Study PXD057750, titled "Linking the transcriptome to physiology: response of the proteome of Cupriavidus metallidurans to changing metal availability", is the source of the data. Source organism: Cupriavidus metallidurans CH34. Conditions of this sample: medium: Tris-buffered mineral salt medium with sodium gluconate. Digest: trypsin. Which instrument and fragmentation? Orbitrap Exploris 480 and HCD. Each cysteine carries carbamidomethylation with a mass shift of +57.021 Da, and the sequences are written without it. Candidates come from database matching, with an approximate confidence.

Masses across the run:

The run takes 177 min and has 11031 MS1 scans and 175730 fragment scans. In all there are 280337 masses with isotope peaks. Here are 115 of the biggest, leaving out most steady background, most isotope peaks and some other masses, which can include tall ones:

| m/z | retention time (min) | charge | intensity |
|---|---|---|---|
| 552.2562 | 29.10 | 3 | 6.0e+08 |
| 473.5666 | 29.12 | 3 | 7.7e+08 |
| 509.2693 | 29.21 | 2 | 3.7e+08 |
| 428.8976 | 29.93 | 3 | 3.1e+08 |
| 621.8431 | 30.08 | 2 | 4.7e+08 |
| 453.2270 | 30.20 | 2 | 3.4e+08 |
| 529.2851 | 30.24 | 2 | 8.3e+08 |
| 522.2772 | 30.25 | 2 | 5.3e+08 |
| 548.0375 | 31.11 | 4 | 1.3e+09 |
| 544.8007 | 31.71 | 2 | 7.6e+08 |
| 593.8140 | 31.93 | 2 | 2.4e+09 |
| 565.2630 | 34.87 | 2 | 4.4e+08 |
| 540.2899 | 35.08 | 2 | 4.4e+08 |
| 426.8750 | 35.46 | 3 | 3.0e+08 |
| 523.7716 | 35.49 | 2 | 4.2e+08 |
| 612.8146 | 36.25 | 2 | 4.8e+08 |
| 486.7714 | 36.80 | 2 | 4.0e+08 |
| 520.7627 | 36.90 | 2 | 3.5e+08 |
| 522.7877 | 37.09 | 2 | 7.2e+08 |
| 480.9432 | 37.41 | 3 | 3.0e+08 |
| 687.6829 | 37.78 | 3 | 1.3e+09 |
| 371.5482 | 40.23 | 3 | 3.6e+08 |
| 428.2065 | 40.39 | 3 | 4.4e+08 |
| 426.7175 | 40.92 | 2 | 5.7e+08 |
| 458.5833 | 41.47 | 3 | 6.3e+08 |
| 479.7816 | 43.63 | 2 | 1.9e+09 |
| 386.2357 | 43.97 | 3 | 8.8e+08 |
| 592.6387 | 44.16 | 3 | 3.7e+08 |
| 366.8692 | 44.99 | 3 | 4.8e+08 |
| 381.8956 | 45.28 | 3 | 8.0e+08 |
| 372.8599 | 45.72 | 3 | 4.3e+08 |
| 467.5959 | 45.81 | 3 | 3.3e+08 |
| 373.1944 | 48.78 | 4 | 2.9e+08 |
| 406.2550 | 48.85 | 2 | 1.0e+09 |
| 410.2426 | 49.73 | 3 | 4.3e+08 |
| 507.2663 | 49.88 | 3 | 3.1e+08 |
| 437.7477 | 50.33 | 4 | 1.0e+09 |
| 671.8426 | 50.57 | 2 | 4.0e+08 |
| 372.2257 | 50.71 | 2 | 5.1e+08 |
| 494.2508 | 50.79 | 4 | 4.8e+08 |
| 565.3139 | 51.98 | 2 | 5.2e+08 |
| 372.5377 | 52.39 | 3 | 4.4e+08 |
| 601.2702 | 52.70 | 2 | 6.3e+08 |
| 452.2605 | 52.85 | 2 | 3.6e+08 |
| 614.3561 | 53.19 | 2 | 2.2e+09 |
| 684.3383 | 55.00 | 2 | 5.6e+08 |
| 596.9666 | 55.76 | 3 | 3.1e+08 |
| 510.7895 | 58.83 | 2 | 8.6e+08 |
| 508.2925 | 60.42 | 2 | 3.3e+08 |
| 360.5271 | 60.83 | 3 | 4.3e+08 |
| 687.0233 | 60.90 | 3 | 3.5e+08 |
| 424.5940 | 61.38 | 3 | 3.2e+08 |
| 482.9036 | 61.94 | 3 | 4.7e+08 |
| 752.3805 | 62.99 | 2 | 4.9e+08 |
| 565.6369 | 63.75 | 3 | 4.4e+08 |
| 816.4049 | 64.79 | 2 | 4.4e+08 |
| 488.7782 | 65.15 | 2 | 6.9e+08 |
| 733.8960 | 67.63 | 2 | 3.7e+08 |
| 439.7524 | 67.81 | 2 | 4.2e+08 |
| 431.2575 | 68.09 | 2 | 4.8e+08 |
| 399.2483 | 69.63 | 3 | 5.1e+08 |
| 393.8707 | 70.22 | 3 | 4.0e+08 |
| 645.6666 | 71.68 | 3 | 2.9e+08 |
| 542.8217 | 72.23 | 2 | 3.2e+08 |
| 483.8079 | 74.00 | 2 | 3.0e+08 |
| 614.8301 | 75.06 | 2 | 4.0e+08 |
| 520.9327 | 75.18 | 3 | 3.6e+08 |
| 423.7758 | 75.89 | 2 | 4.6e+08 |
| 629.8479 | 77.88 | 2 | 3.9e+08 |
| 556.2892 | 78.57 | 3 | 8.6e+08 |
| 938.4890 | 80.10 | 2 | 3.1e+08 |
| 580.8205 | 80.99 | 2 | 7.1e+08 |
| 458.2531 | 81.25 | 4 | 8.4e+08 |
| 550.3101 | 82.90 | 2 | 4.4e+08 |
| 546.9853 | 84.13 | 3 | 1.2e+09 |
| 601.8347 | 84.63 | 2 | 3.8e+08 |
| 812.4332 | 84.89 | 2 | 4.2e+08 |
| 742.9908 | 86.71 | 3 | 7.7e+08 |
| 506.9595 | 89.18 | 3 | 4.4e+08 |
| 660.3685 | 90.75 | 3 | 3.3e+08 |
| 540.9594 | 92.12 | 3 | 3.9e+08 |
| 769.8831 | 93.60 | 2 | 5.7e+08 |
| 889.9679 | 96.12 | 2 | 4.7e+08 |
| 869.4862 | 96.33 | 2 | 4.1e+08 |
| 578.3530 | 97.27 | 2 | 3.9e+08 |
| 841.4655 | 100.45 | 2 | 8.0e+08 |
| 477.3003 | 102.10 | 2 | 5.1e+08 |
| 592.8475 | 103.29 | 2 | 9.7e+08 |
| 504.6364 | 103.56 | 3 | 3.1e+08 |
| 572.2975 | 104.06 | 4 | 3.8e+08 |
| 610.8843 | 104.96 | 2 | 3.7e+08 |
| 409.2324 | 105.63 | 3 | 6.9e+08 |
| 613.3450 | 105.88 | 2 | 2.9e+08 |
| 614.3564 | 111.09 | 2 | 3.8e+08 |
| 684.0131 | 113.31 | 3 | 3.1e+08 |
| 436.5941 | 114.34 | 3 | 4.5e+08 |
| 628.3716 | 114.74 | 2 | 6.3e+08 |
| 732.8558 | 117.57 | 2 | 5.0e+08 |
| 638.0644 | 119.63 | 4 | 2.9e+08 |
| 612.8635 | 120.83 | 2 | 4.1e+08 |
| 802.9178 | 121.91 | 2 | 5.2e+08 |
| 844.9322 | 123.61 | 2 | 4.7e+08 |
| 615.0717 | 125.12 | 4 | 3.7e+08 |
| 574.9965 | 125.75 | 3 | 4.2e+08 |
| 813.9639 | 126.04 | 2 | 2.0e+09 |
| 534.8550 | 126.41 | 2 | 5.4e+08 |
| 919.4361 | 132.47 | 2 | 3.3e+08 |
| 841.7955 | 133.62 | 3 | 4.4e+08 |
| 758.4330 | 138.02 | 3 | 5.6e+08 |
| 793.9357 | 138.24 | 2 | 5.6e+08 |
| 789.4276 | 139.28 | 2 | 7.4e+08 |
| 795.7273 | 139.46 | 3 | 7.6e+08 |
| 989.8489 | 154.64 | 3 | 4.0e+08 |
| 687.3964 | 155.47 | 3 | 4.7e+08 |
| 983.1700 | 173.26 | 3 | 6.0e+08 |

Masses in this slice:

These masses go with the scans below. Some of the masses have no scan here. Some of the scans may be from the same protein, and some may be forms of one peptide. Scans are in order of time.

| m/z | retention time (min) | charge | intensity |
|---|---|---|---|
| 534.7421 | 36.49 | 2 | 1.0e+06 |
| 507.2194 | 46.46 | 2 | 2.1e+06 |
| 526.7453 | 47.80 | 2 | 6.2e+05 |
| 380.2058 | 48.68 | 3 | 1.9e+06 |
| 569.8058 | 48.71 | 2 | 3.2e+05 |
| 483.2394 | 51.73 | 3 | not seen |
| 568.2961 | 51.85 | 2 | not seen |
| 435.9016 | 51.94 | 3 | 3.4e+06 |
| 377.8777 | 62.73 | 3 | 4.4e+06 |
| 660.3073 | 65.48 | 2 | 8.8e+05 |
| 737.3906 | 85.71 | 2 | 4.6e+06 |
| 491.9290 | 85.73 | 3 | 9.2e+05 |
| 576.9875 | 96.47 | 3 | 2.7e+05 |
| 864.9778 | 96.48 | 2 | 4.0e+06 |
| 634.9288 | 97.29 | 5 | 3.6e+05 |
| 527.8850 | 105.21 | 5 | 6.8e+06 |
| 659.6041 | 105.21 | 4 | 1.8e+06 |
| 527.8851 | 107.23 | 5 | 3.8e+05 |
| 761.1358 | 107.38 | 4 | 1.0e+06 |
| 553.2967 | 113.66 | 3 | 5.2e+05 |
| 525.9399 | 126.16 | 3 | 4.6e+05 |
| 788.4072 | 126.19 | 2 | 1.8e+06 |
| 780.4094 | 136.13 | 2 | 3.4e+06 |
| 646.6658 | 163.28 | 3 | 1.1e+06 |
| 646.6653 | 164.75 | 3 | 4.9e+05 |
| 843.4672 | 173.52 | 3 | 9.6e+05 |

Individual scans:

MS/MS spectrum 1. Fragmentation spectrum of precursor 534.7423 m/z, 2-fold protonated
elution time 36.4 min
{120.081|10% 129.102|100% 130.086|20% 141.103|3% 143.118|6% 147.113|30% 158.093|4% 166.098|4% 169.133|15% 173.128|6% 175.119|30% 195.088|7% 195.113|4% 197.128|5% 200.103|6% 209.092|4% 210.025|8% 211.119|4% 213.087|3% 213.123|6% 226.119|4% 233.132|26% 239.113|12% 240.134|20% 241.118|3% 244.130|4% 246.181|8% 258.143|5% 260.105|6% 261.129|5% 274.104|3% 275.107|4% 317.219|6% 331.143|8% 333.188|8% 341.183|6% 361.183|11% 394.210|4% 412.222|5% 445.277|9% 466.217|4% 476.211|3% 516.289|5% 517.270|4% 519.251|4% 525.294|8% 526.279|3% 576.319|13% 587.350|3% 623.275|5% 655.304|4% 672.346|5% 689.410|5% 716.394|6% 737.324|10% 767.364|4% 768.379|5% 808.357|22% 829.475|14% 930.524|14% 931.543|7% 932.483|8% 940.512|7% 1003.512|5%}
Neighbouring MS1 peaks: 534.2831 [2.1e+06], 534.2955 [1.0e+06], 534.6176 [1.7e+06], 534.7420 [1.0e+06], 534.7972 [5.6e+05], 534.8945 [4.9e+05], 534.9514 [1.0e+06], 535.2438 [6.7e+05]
Fragment ions: 175.119 y1 +R, 361.183 y3 +AD, 476.211 y4 +D, 623.275 y5 +F, 737.324 y6 +N, 808.357 y7 +A, 261.129 b2 +M[Oxidation]I, 158.093 y1-NH3, 197.128 b2-CH4SO, 233.132 a2, 120.081 imm. F
Best candidate: M[Oxidation]IANFDADR (99%)

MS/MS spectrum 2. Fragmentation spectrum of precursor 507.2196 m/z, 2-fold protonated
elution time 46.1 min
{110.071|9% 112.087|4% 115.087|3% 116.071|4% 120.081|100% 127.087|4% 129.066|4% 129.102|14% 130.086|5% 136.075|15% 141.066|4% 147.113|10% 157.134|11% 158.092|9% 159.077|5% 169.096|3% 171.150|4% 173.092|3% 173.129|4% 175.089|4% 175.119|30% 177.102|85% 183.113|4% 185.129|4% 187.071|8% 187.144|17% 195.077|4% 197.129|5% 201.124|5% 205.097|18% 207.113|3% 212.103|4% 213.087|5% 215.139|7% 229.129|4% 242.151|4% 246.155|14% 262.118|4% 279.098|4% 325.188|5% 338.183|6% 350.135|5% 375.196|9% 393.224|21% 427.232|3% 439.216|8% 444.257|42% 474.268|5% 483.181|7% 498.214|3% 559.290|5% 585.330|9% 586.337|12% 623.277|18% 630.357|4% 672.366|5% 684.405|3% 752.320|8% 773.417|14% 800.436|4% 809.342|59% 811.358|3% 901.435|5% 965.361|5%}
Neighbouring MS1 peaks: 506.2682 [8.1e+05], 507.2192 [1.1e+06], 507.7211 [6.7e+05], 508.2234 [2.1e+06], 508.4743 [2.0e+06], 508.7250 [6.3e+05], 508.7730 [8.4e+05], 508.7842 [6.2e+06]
Fragment ions: 175.119 y1 +R, 246.155 y2 +A, 393.224 y3 +F, 623.277 y5 +DD, 752.320 y6 +E, 809.342 y7 +G, 205.097 b2 +GF, 262.118 b3 +G, 158.092 y1-NH3, 229.129 y2-NH3, 177.102 a2, 498.214 parent-H2O++, 159.077 int. GE-CO, 187.071 int. GE, 112.087 imm. R-NH3, 120.081 imm. F
Best candidate: GFGEDDFAR (99%)
Apparently also in the isolation window: GAITIDPATR (2+), giving 129.066 b2, 242.151 b3, 444.257 y4, 672.366 y6, 773.417 y7

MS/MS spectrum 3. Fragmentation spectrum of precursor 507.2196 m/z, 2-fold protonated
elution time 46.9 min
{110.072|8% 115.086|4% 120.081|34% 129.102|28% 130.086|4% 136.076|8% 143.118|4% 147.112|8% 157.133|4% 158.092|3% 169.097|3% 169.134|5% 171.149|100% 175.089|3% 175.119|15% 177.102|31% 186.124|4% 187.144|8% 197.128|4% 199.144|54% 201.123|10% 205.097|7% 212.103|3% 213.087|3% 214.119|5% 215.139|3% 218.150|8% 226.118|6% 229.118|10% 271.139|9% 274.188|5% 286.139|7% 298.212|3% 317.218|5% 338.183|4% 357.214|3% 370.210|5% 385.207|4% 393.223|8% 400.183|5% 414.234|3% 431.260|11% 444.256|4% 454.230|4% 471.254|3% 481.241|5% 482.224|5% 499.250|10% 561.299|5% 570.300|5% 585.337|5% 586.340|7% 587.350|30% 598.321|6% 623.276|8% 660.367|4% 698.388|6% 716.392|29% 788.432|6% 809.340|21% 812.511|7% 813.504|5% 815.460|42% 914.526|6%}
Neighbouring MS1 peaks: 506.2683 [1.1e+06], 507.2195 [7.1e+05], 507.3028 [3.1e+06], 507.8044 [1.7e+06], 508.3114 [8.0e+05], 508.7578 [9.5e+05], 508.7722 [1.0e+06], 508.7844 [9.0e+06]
The same precursor as scan 2. The peaks in common include scan 2's b2, y1, y3, y5 and y7.
Fragment ions: 175.119 y1 +R, 393.223 y3 +FA, 623.276 y5 +DD, 809.340 y7 +GE, 205.097 b2 +GF, 158.092 y1-NH3, 177.102 a2, 120.081 imm. F
Best candidate: GFGEDDFAR (99%)
Apparently also in the isolation window: VVVEGVNVAK (2+), giving 147.112 y1, 199.144 b2, 218.150 y2, 298.212 b3, 317.218 y3, 431.260 y4, 587.350 y6, 716.392 y7, 815.460 y8, 914.526 y9

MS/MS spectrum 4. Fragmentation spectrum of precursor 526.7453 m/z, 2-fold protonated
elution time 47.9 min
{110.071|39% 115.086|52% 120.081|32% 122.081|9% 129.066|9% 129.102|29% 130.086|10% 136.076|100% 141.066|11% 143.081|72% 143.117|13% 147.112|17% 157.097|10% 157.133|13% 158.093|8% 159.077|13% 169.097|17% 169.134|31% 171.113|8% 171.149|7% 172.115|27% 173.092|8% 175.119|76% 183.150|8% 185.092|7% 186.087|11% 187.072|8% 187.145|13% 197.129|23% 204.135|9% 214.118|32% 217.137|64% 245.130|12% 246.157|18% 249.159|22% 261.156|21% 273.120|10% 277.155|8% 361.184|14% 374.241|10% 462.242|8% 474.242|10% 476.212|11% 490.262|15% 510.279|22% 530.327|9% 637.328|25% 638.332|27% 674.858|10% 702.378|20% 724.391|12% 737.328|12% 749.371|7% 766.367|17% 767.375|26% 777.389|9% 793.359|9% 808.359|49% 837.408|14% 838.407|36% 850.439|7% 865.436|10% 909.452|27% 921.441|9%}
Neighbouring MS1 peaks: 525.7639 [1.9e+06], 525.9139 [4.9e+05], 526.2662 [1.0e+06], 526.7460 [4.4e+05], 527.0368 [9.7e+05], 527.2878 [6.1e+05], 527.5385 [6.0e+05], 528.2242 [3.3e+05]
Compared with scan 1, the neutral mass is about 15.99 Da lighter. Shared peaks include scan 1's y1, y3, y4, y6 and y7. Moved by the same mass: that scan's b2 to 245.130.
Fragment ions: 175.119 y1 +R, 361.184 y3 +AD, 476.212 y4 +D, 737.328 y6 +NF, 808.359 y7 +A, 921.441 y8 +I, 245.130 b2 +MI, 158.093 y1-NH3, 273.120 y2-NH3, 217.137 a2, 120.081 imm. F
Best candidate: MIANFDADR (99%)

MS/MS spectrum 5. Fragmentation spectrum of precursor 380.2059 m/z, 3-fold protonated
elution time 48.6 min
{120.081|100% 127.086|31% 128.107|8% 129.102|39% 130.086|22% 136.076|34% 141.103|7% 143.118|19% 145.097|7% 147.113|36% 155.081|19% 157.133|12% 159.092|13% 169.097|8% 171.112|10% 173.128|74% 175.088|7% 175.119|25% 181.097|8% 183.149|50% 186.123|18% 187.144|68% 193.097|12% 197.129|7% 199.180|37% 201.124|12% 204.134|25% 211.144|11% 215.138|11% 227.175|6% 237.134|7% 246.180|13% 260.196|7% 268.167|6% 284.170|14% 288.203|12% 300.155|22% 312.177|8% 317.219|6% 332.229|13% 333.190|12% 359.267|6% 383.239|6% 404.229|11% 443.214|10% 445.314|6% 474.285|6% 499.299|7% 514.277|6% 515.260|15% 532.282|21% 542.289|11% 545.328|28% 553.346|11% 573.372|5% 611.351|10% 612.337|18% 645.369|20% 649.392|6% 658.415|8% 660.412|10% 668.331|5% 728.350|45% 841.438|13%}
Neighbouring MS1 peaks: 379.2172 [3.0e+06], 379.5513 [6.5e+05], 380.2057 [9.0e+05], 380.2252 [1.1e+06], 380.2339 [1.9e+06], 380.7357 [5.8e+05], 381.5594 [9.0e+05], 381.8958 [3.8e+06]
Fragment ions: 175.119 y1 +R, 312.177 y2 +H, 443.214 y3 +M, 542.289 y4 +V, 728.350 y6 +GE, 841.438 y7 +I, 201.124 b2 +TV, 173.128 a2
Best candidate: TVPIGEVMHR (95%)

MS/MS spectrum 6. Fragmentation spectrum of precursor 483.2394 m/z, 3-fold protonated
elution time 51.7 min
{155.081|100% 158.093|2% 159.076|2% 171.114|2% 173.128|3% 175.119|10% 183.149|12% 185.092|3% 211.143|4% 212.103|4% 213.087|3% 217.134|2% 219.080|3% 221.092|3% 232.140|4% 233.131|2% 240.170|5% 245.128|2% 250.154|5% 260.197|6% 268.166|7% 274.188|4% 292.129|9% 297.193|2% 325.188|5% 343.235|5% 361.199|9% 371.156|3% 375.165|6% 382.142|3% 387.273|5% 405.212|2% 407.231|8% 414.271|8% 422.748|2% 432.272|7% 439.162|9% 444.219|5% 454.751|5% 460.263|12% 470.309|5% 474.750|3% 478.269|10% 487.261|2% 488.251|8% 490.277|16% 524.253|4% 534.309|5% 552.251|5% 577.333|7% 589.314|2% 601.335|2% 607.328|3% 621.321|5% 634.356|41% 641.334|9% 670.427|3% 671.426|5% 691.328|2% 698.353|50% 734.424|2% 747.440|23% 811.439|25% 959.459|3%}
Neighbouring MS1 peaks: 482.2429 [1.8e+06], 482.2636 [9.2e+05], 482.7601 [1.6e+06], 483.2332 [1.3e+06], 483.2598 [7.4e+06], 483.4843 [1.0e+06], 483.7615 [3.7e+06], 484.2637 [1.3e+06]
Fragment ions: 175.119 y1 +R, 232.140 y2 +G, 444.219 y4 +PD, 691.328 b7, 158.093 y1-NH3
Best candidate: KGMAMTAVVDPDGR (30%)
Apparently also in the isolation window: GPLGYAM[Oxidation]IK (2+), giving 155.081 b2, 260.197 y2, 268.166 b3, 325.188 b4, 407.231 y3, 478.269 y4, 488.251 b5, 641.334 y5, 698.353 y6, 811.439 y7

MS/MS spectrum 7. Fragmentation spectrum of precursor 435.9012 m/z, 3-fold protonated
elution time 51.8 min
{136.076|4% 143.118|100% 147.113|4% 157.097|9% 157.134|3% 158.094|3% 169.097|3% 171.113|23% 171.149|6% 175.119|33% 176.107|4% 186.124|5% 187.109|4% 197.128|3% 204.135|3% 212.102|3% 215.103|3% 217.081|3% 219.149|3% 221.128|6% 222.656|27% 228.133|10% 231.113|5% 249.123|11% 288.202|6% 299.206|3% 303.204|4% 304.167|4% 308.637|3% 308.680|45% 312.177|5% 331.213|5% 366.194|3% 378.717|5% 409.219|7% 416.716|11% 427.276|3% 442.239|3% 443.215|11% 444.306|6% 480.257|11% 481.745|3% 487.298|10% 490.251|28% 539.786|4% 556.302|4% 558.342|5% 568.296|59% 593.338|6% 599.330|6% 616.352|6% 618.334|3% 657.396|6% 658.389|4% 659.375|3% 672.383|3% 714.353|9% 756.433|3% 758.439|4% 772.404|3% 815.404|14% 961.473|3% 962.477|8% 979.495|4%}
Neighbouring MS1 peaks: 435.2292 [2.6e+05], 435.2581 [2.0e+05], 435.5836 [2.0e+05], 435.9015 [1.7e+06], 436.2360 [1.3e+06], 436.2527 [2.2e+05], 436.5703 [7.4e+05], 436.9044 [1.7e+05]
Fragment ions: 175.119 y1 +R, 444.306 y3 +LR, 222.656 y3++, 616.352 y5 +GD, 308.680 y5++, 366.194 y6++ +D, 416.716 y7++ +T, 979.495 y8 +F, 490.251 y8++, 539.786 y9++ +V, 568.296 y10++ +G, 171.113 b2 +AV, 228.133 b3 +G, 158.094 y1-NH3, 427.276 y3-NH3, 599.330 y5-NH3, 714.353 y6-NH3, 815.404 y7-NH3, 962.477 y8-NH3, 143.118 a2, 157.097 int. VG, 217.081 int. TD, 221.128 int. FT-CO, 231.113 int. FT-H2O, 249.123 int. FT, 304.167 int. GVF, 442.239 int. GDLR
Best candidate: AVGVFTDGDLRR (99%)

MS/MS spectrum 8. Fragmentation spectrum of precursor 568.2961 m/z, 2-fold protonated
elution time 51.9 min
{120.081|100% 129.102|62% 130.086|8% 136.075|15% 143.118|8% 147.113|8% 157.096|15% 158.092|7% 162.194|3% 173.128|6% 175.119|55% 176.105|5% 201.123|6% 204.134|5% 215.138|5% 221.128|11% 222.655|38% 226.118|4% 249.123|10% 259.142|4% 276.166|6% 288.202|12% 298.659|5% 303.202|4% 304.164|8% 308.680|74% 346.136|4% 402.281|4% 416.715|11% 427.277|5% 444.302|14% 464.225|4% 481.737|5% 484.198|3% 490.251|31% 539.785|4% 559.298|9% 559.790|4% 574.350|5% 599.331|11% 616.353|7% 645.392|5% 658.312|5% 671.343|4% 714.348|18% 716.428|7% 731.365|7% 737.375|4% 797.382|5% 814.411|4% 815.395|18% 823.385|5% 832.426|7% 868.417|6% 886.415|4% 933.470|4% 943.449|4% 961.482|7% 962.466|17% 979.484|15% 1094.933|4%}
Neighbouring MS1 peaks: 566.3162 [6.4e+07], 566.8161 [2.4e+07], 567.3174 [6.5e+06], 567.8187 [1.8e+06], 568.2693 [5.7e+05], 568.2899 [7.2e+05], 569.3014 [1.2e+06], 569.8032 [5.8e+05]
Relative to scan 7, the neutral mass is about 170.10 Da lighter. The peaks in common include scan 7's y1, y3, y5, y5++, y7++, y8, y8++ and y9++.
Fragment ions: 175.119 y1 +R, 444.302 y3 +LR, 616.353 y5 +GD, 308.680 y5++, 832.426 y7 +TD, 416.715 y7++, 979.484 y8 +F, 490.251 y8++, 539.785 y9++ +V, 157.096 b2 +GV, 304.164 b3 +F, 961.482 b9, 158.092 y1-NH3, 427.277 y3-NH3, 599.331 y5-NH3, 714.348 y6-NH3, 814.411 y7-H2O, 815.395 y7-NH3, 962.466 y8-NH3, 481.737 y8-NH3++, 943.449 b9-H2O, 129.102 a2, 276.166 a3, 559.298 parent-H2O++, 559.790 parent-NH3++, 221.128 int. FT-CO, 249.123 int. FT, 120.081 imm. F
Best candidate: GVFTDGDLRR (98%)

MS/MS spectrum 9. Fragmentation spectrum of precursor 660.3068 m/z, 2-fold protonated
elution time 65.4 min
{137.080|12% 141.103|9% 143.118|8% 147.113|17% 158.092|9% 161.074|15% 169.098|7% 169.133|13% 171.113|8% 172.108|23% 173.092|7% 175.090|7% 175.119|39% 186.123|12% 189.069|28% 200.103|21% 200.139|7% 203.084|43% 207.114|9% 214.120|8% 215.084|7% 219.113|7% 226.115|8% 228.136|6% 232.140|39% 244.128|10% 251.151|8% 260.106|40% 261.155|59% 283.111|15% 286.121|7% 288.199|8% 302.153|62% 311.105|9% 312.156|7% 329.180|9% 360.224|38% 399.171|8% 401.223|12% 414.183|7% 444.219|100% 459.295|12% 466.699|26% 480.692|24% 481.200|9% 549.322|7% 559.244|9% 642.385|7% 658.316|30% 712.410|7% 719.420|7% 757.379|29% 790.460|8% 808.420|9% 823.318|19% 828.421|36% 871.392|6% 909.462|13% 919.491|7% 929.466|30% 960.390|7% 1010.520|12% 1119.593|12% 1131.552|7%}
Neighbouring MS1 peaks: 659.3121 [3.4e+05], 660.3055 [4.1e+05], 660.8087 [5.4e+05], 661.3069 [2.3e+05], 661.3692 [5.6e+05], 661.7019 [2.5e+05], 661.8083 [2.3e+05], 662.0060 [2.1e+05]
Fragment ions: 175.119 y1 +R, 232.140 y2 +G, 444.219 y4 +PD, 559.244 y5 +D, 658.316 y6 +V, 757.379 y7 +V, 828.421 y8 +A, 929.466 y9 +T, 1131.552 y11 +AM, 189.069 b2 +GM, 260.106 b3 +A, 158.092 y1-NH3, 161.074 a2, 312.156 int. VDP
Best candidate: GMAMTAVVDPDGR (99%)

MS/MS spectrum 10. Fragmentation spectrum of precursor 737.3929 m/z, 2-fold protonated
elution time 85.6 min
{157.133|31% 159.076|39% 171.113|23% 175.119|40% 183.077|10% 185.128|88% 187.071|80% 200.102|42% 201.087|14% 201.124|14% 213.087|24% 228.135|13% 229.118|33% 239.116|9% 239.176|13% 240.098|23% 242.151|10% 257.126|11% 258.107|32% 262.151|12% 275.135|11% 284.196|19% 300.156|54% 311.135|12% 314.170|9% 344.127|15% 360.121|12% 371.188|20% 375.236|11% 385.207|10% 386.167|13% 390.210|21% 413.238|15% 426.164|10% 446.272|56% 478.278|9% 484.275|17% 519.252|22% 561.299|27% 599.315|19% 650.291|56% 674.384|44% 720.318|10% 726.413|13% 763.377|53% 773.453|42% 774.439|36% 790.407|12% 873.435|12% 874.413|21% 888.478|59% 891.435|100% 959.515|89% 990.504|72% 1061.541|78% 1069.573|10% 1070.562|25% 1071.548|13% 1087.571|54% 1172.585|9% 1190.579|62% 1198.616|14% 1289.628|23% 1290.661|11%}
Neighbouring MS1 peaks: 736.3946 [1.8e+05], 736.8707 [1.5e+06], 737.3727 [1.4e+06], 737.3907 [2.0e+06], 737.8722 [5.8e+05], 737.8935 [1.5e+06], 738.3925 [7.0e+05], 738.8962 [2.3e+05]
Fragment ions: 175.119 y1 +R, 390.210 y3 +TN, 519.252 y4 +E, 650.291 y5 +M, 763.377 y6 +I, 891.435 y7 +Q, 990.504 y8 +V, 1061.541 y9 +A, 1190.579 y10 +E, 185.128 b2 +LA, 284.196 b3 +V, 413.238 b4 +E, 484.275 b5 +A, 874.413 y7-NH3, 157.133 a2, 300.156 int. AVE
Best candidate: LAVEAVQIMETNR (99%)

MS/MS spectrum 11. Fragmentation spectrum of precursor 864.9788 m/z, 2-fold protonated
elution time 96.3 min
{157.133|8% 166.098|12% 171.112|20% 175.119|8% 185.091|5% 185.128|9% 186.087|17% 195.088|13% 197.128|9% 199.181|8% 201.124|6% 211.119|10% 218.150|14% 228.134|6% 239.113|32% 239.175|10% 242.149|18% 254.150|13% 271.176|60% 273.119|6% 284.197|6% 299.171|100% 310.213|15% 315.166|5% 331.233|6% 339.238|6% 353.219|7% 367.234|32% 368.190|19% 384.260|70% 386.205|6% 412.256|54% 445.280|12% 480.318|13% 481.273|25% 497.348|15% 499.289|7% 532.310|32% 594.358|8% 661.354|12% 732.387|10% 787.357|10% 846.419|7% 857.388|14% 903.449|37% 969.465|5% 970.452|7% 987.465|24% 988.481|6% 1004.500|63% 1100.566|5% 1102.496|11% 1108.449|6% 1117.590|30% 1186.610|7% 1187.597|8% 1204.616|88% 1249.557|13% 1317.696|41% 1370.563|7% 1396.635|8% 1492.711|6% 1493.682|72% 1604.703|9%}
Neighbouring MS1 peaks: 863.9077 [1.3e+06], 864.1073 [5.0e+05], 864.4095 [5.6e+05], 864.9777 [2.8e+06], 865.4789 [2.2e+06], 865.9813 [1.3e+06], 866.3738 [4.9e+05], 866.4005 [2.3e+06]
Fragment ions: 218.150 y2 +AK, 331.233 y3 +L, 445.280 y4 +N, 532.310 y5 +S, 661.354 y6 +E, 732.387 y7 +A, 846.419 y8 +N, 903.449 y9 +G, 1004.500 y10 +T, 1117.590 y11 +I, 1204.616 y12 +S, 1317.696 y13 +I, 171.112 b2 +IG, 242.149 b3 +A, 299.171 b4 +G, 412.256 b5 +L, 201.124 y2-NH3, 987.465 y10-NH3, 1100.566 y11-NH3, 1186.610 y12-H2O, 1187.597 y12-NH3, 594.358 b7-H2O, 271.176 a4, 384.260 a5, 157.133 int. LA-CO, 185.128 int. LA, 186.087 int. NA, 228.134 int. NL, 273.119 int. TGN, 284.197 int. GLI, 315.166 int. SNL, 386.205 int. ITGN
Best candidate: IGAGLISITGNAESNLAK (99%)

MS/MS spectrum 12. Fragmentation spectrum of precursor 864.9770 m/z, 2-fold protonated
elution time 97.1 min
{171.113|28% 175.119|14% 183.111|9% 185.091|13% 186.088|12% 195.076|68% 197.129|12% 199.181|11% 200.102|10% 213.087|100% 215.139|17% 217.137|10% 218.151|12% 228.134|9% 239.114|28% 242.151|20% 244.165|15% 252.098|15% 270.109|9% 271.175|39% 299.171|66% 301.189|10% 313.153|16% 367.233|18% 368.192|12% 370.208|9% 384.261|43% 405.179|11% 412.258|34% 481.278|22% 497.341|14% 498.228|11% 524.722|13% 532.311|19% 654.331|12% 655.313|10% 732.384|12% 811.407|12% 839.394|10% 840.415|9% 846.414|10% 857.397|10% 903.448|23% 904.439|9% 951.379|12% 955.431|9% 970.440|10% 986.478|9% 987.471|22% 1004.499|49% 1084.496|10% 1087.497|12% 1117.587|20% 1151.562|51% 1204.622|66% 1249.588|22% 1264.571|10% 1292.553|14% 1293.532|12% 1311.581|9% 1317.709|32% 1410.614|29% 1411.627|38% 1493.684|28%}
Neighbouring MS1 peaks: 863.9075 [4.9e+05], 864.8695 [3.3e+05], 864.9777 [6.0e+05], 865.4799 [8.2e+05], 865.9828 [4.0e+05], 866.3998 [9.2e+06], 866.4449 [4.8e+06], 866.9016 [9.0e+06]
Same precursor as scan 11. Recurring here: scan 11's y2, y5, y7, y9, y10, y11, y12 and y13.
Fragment ions: 218.151 y2 +AK, 532.311 y5 +SNL, 732.384 y7 +AE, 903.448 y9 +GN, 1004.499 y10 +T, 1117.587 y11 +I, 1204.622 y12 +S, 1317.709 y13 +I, 171.113 b2 +IG, 242.151 b3 +A, 299.171 b4 +G, 412.258 b5 +L, 986.478 y10-H2O, 987.471 y10-NH3, 271.175 a4, 384.261 a5, 186.088 int. GAG
Best candidate: IGAGLISITGNAESNLAK (99%)

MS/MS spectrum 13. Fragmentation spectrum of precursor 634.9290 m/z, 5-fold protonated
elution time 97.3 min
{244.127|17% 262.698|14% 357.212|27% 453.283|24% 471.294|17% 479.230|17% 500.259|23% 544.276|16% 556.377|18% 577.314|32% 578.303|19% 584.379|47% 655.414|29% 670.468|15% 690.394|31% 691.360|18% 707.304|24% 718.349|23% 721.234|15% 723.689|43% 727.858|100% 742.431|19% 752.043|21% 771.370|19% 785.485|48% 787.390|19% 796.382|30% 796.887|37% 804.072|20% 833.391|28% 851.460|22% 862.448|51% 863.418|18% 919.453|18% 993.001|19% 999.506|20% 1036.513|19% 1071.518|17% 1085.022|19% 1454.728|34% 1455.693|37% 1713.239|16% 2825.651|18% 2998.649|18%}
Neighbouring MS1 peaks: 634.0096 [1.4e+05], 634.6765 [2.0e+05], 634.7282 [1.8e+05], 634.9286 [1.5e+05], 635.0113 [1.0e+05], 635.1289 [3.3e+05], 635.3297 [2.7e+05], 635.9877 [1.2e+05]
Fragment ions: 577.314 y5, 690.394 y6 +L, 862.448 y8 +GD, 999.506 y9 +H, 500.259 y9++, 1454.728 y14, 727.858 y14++, 796.382 y15++ +H, 919.453 y17++ +FV, 993.001 y18++ +F, 1036.513 y19++ +S, 1085.022 y20++ +P, 723.689 y20+++, 471.294 b5, 584.379 b6 +L, 655.414 b7 +A, 742.431 b8 +S, 787.390 y15-H2O++, 453.283 b5-H2O, 357.212 int. AATL, 479.230 int. PSFF, 796.887 y15++ isotope
Best candidate: KVAATLASTGTPSFFVHPAEASHGDLGMITR via the M+1 peak (90%)

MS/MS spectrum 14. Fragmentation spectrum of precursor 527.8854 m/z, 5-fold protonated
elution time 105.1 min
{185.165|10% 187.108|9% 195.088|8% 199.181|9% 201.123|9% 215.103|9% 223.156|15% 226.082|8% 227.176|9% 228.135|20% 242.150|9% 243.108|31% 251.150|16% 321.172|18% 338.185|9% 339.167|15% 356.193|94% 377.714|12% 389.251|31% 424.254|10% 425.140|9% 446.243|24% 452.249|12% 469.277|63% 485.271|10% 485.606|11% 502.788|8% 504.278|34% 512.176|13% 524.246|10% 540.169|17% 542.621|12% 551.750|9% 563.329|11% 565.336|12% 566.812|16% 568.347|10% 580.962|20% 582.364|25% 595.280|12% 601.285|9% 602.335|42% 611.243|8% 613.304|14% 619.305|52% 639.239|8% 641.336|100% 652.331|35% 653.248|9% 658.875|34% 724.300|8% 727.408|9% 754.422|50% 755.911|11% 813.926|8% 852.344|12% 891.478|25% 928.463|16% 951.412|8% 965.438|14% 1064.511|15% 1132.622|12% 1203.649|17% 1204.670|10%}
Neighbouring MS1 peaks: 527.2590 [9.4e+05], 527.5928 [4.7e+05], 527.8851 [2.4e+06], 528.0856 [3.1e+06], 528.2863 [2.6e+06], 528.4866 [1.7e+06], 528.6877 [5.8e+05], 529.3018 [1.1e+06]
Fragment ions: 389.251 y3 +LTR, 504.278 y4 +D, 641.336 y5 +H, 321.172 y5++, 754.422 y6 +I, 377.714 y6++, 891.478 y7 +H, 446.243 y7++, 502.788 y8++ +L, 1132.622 y10 +GA, 566.812 y10++, 1203.649 y11 +A, 602.335 y11++, 658.875 y12++ +L, 727.408 y13++ +H, 485.271 y13+++, 755.911 y14++ +G, 542.621 y15+++ +D, 580.962 y16+++ +D, 928.463 y17++ +D, 619.305 y17+++, 652.331 y18+++ +V, 228.135 b2 +IN, 356.193 b3 +Q, 469.277 b4 +L, 582.364 b5 +L, 338.185 b3-H2O, 339.167 b3-NH3, 452.249 b4-NH3, 565.336 b5-NH3, 187.108 int. VD-CO, 195.088 int. GH, 199.181 int. LL-CO, 215.103 int. VD, 223.156 int. HL-CO, 227.176 int. LL, 242.150 int. QL, 243.108 int. NQ, 251.150 int. HL, 425.140 int. DDGH, 485.606 y13+++ isotope
Best candidate: INQLLVVDDDGHLAGALHIHDLTR (99%)

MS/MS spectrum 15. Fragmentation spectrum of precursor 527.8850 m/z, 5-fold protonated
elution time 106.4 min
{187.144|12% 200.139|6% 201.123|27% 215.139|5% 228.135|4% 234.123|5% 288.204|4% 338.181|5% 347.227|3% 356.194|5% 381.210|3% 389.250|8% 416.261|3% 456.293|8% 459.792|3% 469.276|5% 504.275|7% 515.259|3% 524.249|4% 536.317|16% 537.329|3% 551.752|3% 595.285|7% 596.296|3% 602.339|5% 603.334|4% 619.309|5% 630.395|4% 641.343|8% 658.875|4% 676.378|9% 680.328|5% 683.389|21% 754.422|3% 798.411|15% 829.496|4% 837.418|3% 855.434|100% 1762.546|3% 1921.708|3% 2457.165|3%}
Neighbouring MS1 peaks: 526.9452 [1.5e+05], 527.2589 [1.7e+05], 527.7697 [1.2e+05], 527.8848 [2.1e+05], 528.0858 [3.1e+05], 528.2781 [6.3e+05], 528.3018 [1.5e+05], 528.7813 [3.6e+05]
The same precursor as scan 14. The peaks in common include that scan's b4, y3, y4, y5, y6, y11++, y12++ and y17+++.
Fragment ions: 389.250 y3 +LTR, 504.275 y4 +D, 641.343 y5 +H, 754.422 y6 +I, 602.339 y11++, 658.875 y12++ +L, 619.309 y17+++, 228.135 b2 +IN, 356.194 b3 +Q, 469.276 b4 +L, 338.181 b3-H2O, 200.139 a2
Best candidate: INQLLVVDDDGHLAGALHIHDLTR (90%)

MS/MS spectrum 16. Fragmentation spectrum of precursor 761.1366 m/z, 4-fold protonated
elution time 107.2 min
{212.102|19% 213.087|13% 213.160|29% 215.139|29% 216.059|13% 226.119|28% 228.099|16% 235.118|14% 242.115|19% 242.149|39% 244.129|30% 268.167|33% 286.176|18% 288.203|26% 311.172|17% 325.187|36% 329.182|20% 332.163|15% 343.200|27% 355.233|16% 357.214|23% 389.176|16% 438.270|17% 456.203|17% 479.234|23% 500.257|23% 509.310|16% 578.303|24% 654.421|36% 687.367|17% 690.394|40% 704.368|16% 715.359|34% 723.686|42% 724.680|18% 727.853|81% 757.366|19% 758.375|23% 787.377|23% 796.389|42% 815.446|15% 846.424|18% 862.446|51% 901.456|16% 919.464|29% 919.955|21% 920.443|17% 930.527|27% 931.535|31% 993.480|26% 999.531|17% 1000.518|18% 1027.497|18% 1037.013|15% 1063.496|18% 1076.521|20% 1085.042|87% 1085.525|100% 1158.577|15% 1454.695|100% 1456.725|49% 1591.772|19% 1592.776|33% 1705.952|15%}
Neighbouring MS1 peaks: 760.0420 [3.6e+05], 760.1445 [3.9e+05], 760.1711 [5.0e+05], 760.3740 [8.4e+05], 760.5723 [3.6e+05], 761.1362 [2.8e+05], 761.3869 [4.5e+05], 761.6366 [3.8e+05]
Fragment ions: 690.394 y6, 862.446 y8 +GD, 500.257 y9++ +H, 1454.695 y14, 727.853 y14++, 1591.772 y15 +H, 796.389 y15++, 919.464 y17++ +FV, 1085.042 y20++ +PSF, 723.686 y20+++, 757.366 y21+++ +T, 242.149 b3 +VAA, 343.200 b4 +T, 787.377 y15-H2O++, 1027.497 y19-H2O++, 1076.521 y20-NH3++, 325.187 b4-H2O, 438.270 b5-H2O, 509.310 b6-H2O, 215.139 int. TL, 226.119 int. AAT-H2O, 235.118 int. HP, 244.129 int. AAT, 268.167 int. ATL-H2O, 286.176 int. ATL, 332.163 int. PSF, 357.214 int. AATL, 715.359 int. PSFFVH, 1592.776 y15 isotope
Best candidate: VAATLASTGTPSFFVHPAEASHGDLGMITR (90%)

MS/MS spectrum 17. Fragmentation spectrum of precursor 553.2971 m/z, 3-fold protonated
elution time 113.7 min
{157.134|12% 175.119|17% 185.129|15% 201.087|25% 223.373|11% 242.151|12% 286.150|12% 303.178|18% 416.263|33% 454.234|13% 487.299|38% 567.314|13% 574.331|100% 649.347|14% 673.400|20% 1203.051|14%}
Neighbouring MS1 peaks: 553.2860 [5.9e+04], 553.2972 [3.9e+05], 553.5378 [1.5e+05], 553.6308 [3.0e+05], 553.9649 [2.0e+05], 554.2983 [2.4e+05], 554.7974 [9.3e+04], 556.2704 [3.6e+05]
Fragment ions: 175.119 y1 +R, 303.178 y3 +AG, 416.263 y4 +L, 487.299 y5 +A, 574.331 y6 +S, 673.400 y7 +V, 286.150 y3-NH3, 649.347 y13-H2O++, 454.234 b4-H2O, 567.314 b5-H2O, 157.134 int. AL-CO, 185.129 int. AL, 201.087 int. EA, 242.151 int. LAG
Best candidate: QTLEIEAEAVSALAGR (90%)

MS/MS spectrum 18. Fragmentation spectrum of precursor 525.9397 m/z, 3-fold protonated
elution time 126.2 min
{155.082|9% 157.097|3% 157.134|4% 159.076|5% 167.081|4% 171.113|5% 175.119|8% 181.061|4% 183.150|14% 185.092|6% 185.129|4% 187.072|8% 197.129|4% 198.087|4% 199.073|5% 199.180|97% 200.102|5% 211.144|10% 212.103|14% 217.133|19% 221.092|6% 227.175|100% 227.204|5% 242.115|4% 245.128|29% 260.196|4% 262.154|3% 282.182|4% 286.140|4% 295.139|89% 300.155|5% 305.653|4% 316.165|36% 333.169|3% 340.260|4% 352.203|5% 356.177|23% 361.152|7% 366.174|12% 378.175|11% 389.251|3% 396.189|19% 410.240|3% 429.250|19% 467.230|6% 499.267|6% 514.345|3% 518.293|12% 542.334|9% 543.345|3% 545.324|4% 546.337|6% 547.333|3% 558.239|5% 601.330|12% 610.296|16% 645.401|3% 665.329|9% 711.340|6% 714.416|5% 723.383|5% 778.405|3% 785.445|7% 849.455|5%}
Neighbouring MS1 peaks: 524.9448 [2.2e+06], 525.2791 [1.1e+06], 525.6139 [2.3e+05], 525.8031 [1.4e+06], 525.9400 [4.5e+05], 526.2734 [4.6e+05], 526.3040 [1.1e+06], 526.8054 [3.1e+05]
Fragment ions: 175.119 y1 +R, 389.251 y3 +IT, 518.293 y4 +E, 665.329 y5 +M[Oxidation], 333.169 y5++, 849.455 y7 +AL, 601.330 y5-CH4SO, 714.416 y6-CH4SO, 199.073 b2-H2O
Best candidate: ESTPLAQALM[Oxidation]EITR (90%)

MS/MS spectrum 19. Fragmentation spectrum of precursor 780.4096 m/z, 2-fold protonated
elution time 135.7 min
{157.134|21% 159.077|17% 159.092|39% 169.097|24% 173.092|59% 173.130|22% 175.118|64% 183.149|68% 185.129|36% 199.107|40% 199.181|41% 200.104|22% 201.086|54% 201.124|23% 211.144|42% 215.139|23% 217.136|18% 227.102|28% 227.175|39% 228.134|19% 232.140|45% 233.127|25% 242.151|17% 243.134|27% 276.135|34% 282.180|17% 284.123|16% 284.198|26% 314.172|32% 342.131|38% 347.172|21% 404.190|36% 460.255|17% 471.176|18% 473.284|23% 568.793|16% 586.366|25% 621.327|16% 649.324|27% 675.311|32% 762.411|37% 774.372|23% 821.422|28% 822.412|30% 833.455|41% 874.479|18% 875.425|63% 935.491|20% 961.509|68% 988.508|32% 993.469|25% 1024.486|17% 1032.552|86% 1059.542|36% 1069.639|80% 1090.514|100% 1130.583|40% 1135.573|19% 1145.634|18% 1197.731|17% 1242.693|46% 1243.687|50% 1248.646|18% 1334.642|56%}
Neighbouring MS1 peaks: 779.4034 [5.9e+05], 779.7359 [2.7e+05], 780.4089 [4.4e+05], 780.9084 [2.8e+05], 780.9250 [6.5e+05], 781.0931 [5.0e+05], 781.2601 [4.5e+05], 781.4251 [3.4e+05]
Relative to scan 18, the neutral mass is about 15.99 Da lighter. Shared peaks include scan 18's y1. Moved by the same mass: that scan's y5 to 649.324, y7 to 833.455.
Fragment ions: 175.118 y1 +R, 649.324 y5, 762.411 y6 +L, 833.455 y7 +A, 961.509 y8 +Q, 1032.552 y9 +A, 1145.634 y10 +L, 1242.693 y11 +P, 1243.687 y11 isotope
Best candidate: ESTPLAQALMEITR (99%)

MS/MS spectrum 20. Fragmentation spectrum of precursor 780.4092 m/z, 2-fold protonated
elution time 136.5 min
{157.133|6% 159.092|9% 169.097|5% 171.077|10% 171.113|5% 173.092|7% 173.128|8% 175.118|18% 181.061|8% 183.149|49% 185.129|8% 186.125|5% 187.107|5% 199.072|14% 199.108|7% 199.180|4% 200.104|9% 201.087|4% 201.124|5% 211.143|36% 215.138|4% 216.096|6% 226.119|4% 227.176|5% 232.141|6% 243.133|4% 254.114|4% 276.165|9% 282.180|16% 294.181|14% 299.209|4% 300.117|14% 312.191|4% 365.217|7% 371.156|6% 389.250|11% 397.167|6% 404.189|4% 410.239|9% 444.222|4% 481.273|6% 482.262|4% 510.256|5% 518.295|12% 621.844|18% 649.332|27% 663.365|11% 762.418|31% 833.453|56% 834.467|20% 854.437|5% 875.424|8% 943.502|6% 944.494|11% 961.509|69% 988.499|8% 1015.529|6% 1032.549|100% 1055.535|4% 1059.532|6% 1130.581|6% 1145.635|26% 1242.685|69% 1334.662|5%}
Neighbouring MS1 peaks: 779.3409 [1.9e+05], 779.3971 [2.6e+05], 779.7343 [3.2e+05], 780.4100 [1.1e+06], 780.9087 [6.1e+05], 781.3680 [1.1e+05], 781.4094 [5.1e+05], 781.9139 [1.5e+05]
The same precursor as scan 19. The peaks in common include scan 19's y1, y5, y6, y7, y8, y9, y10 and y11.
Fragment ions: 175.118 y1 +R, 276.165 y2 +T, 389.250 y3 +I, 518.295 y4 +E, 649.332 y5 +M, 762.418 y6 +L, 833.453 y7 +A, 961.509 y8 +Q, 1032.549 y9 +A, 1145.635 y10 +L, 1242.685 y11 +P, 621.844 y11++, 943.502 y8-H2O, 944.494 y8-NH3, 1015.529 y9-NH3, 663.365 y12-H2O++, 199.072 b2-H2O, 300.117 b3-H2O, 397.167 b4-H2O, 510.256 b5-H2O, 157.133 int. LA-CO, 171.113 int. TP-CO, 183.149 int. PL-CO, 185.129 int. LA, 199.108 int. TP, 200.104 int. AQ, 211.143 int. PL, 215.138 int. IT, 243.133 int. EI, 282.180 int. PLA, 294.181 int. TPL-H2O, 312.191 int. TPL, 410.239 int. PLAQ, 481.273 int. PLAQA
Best candidate: ESTPLAQALMEITR (99%)

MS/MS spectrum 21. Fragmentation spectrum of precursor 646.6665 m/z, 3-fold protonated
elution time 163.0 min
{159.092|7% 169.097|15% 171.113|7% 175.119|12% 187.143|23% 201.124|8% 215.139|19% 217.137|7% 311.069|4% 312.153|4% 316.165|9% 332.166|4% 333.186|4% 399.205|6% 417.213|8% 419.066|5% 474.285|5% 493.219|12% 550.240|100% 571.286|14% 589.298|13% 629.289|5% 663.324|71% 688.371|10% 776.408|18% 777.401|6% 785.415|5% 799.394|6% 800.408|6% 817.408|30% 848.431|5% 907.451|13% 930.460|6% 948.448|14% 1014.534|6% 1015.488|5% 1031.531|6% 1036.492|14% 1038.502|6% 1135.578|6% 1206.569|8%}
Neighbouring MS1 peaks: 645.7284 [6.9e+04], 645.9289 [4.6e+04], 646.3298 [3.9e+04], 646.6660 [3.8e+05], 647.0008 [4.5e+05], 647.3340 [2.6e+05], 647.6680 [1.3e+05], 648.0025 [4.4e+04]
Fragment ions: 175.119 y1 +R, 333.186 y3 +TG, 493.219 y4 +C, 550.240 y5 +G, 663.324 y6 +L, 332.166 y6++, 776.408 y7 +I, 907.451 y8 +M, 1036.492 y9 +E, 215.139 b2 +LT, 316.165 y3-NH3, 785.415 b8-H2O, 187.143 a2, 169.097 int. PA, 171.113 int. AV, 417.213 int. TPAF, 589.298 int. PAFTTA
Best candidate: LTPAFTTAVEMILGCTGR (99%)

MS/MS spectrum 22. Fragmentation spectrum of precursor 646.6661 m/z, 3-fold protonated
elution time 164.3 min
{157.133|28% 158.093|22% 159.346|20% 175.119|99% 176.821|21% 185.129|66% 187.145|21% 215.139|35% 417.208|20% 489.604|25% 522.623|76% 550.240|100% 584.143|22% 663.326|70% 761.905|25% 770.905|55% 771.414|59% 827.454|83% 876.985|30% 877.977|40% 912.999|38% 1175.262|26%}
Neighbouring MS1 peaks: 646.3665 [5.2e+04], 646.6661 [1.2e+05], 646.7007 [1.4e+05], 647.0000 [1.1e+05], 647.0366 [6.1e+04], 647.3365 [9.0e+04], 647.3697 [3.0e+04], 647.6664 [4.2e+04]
The same precursor as scan 21. Recurring here: that scan's b2, y1, y5 and y6.
Fragment ions: 175.119 y1 +R, 550.240 y5, 663.326 y6 +L, 215.139 b2 +LT, 158.093 y1-NH3, 187.145 a2
Best candidate: LTPAFTTAVEMILGCTGR (60%)

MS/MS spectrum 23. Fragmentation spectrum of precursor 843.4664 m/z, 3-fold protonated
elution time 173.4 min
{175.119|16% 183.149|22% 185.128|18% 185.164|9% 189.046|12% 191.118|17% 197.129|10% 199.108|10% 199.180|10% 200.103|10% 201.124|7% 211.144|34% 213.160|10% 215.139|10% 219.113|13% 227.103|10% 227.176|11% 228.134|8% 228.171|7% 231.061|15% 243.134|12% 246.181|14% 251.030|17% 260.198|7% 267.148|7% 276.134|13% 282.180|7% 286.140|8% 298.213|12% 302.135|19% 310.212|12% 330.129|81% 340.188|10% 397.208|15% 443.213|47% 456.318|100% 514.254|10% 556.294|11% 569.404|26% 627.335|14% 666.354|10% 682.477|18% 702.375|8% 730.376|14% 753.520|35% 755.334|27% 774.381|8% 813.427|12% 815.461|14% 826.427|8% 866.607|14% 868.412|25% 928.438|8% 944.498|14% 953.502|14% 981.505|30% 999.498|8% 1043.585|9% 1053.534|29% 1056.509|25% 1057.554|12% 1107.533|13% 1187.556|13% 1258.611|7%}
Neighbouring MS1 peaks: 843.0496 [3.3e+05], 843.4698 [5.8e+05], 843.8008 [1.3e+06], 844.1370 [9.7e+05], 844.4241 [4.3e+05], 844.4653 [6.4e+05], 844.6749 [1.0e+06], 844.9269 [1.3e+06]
Fragment ions: 246.181 y2 +VK, 456.318 y4 +PI, 569.404 y5 +I, 753.520 y7 +AI, 866.607 y8 +L, 1043.585 y20++, 231.061 b2 +DD, 330.129 b3 +V, 443.213 b4 +L, 556.294 b5 +I, 627.335 b6 +A, 228.171 y2-H2O, 302.135 a3, 298.213 int. LIA, 310.212 int. PIV
Best candidate: DDVLIAFSNSGETAELLAIIPIVK (90%)
Apparently also in the isolation window: FFDGPIALSGSIATGEAVLAAQAMGADFAYVGTR (4+), giving 175.119 y1, 666.354 y6, 813.427 y7, 1056.509 y10, 1187.556 y11

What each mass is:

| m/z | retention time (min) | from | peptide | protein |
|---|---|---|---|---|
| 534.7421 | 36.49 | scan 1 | M[Oxidation]IANFDADR | kdsD2 |
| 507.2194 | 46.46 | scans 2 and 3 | GFGEDDFAR | kdsD2 |
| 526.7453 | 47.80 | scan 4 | MIANFDADR | kdsD2 |
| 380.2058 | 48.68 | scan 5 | TVPIGEVMHR | kdsD2 |
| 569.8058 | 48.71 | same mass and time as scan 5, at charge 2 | TVPIGEVMHR | kdsD2 |
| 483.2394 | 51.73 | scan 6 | KGMAMTAVVDPDGR (only a guess) | kdsD2, if the peptide is right |
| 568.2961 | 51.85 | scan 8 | GVFTDGDLRR | kdsD2 |
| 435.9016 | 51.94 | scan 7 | AVGVFTDGDLRR | kdsD2 |
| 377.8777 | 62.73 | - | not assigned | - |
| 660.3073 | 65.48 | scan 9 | GMAMTAVVDPDGR | kdsD2 |
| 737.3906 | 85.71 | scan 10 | LAVEAVQIMETNR | kdsD2 |
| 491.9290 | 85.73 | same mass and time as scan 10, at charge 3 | LAVEAVQIMETNR | kdsD2 |
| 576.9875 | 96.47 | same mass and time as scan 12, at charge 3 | IGAGLISITGNAESNLAK | kdsD2 |
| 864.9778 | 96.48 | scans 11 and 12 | IGAGLISITGNAESNLAK | kdsD2 |
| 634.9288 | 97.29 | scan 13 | KVAATLASTGTPSFFVHPAEASHGDLGMITR via the M+1 peak | kdsD2 |
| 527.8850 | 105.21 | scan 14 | INQLLVVDDDGHLAGALHIHDLTR | kdsD2 |
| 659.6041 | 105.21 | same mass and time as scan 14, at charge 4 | INQLLVVDDDGHLAGALHIHDLTR | kdsD2 |
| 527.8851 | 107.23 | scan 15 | INQLLVVDDDGHLAGALHIHDLTR | kdsD2 |
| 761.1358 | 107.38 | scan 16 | VAATLASTGTPSFFVHPAEASHGDLGMITR | kdsD2 |
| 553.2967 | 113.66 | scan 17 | QTLEIEAEAVSALAGR | kdsD2 |
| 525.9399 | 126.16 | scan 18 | ESTPLAQALM[Oxidation]EITR | kdsD2 |
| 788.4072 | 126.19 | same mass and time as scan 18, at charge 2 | ESTPLAQALM[Oxidation]EITR | kdsD2 |
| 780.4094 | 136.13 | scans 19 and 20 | ESTPLAQALMEITR | kdsD2 |
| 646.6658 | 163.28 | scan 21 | LTPAFTTAVEMILGCTGR | kdsD2 |
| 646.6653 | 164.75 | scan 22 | LTPAFTTAVEMILGCTGR (uncertain) | kdsD2, if the peptide is right |
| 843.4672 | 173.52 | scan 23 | DDVLIAFSNSGETAELLAIIPIVK | kdsD2 |

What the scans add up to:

- Scans 1, 2, 3, 4, 5, 7, 8, 9, 10, 11, 12, 13, 14, 15, 16, 17, 18, 19, 20, 21 and 23: 15 peptides of D-arabinose 5-phosphate isomerase (kdsD2, Q1LRN3). These scans cover residues 1-9, 16-49, 64-118, 120-137, 181-189, 219-232, 234-258, 268-277 and 287-323 of its 327 residues. Scans 6 and 22 may belong here too.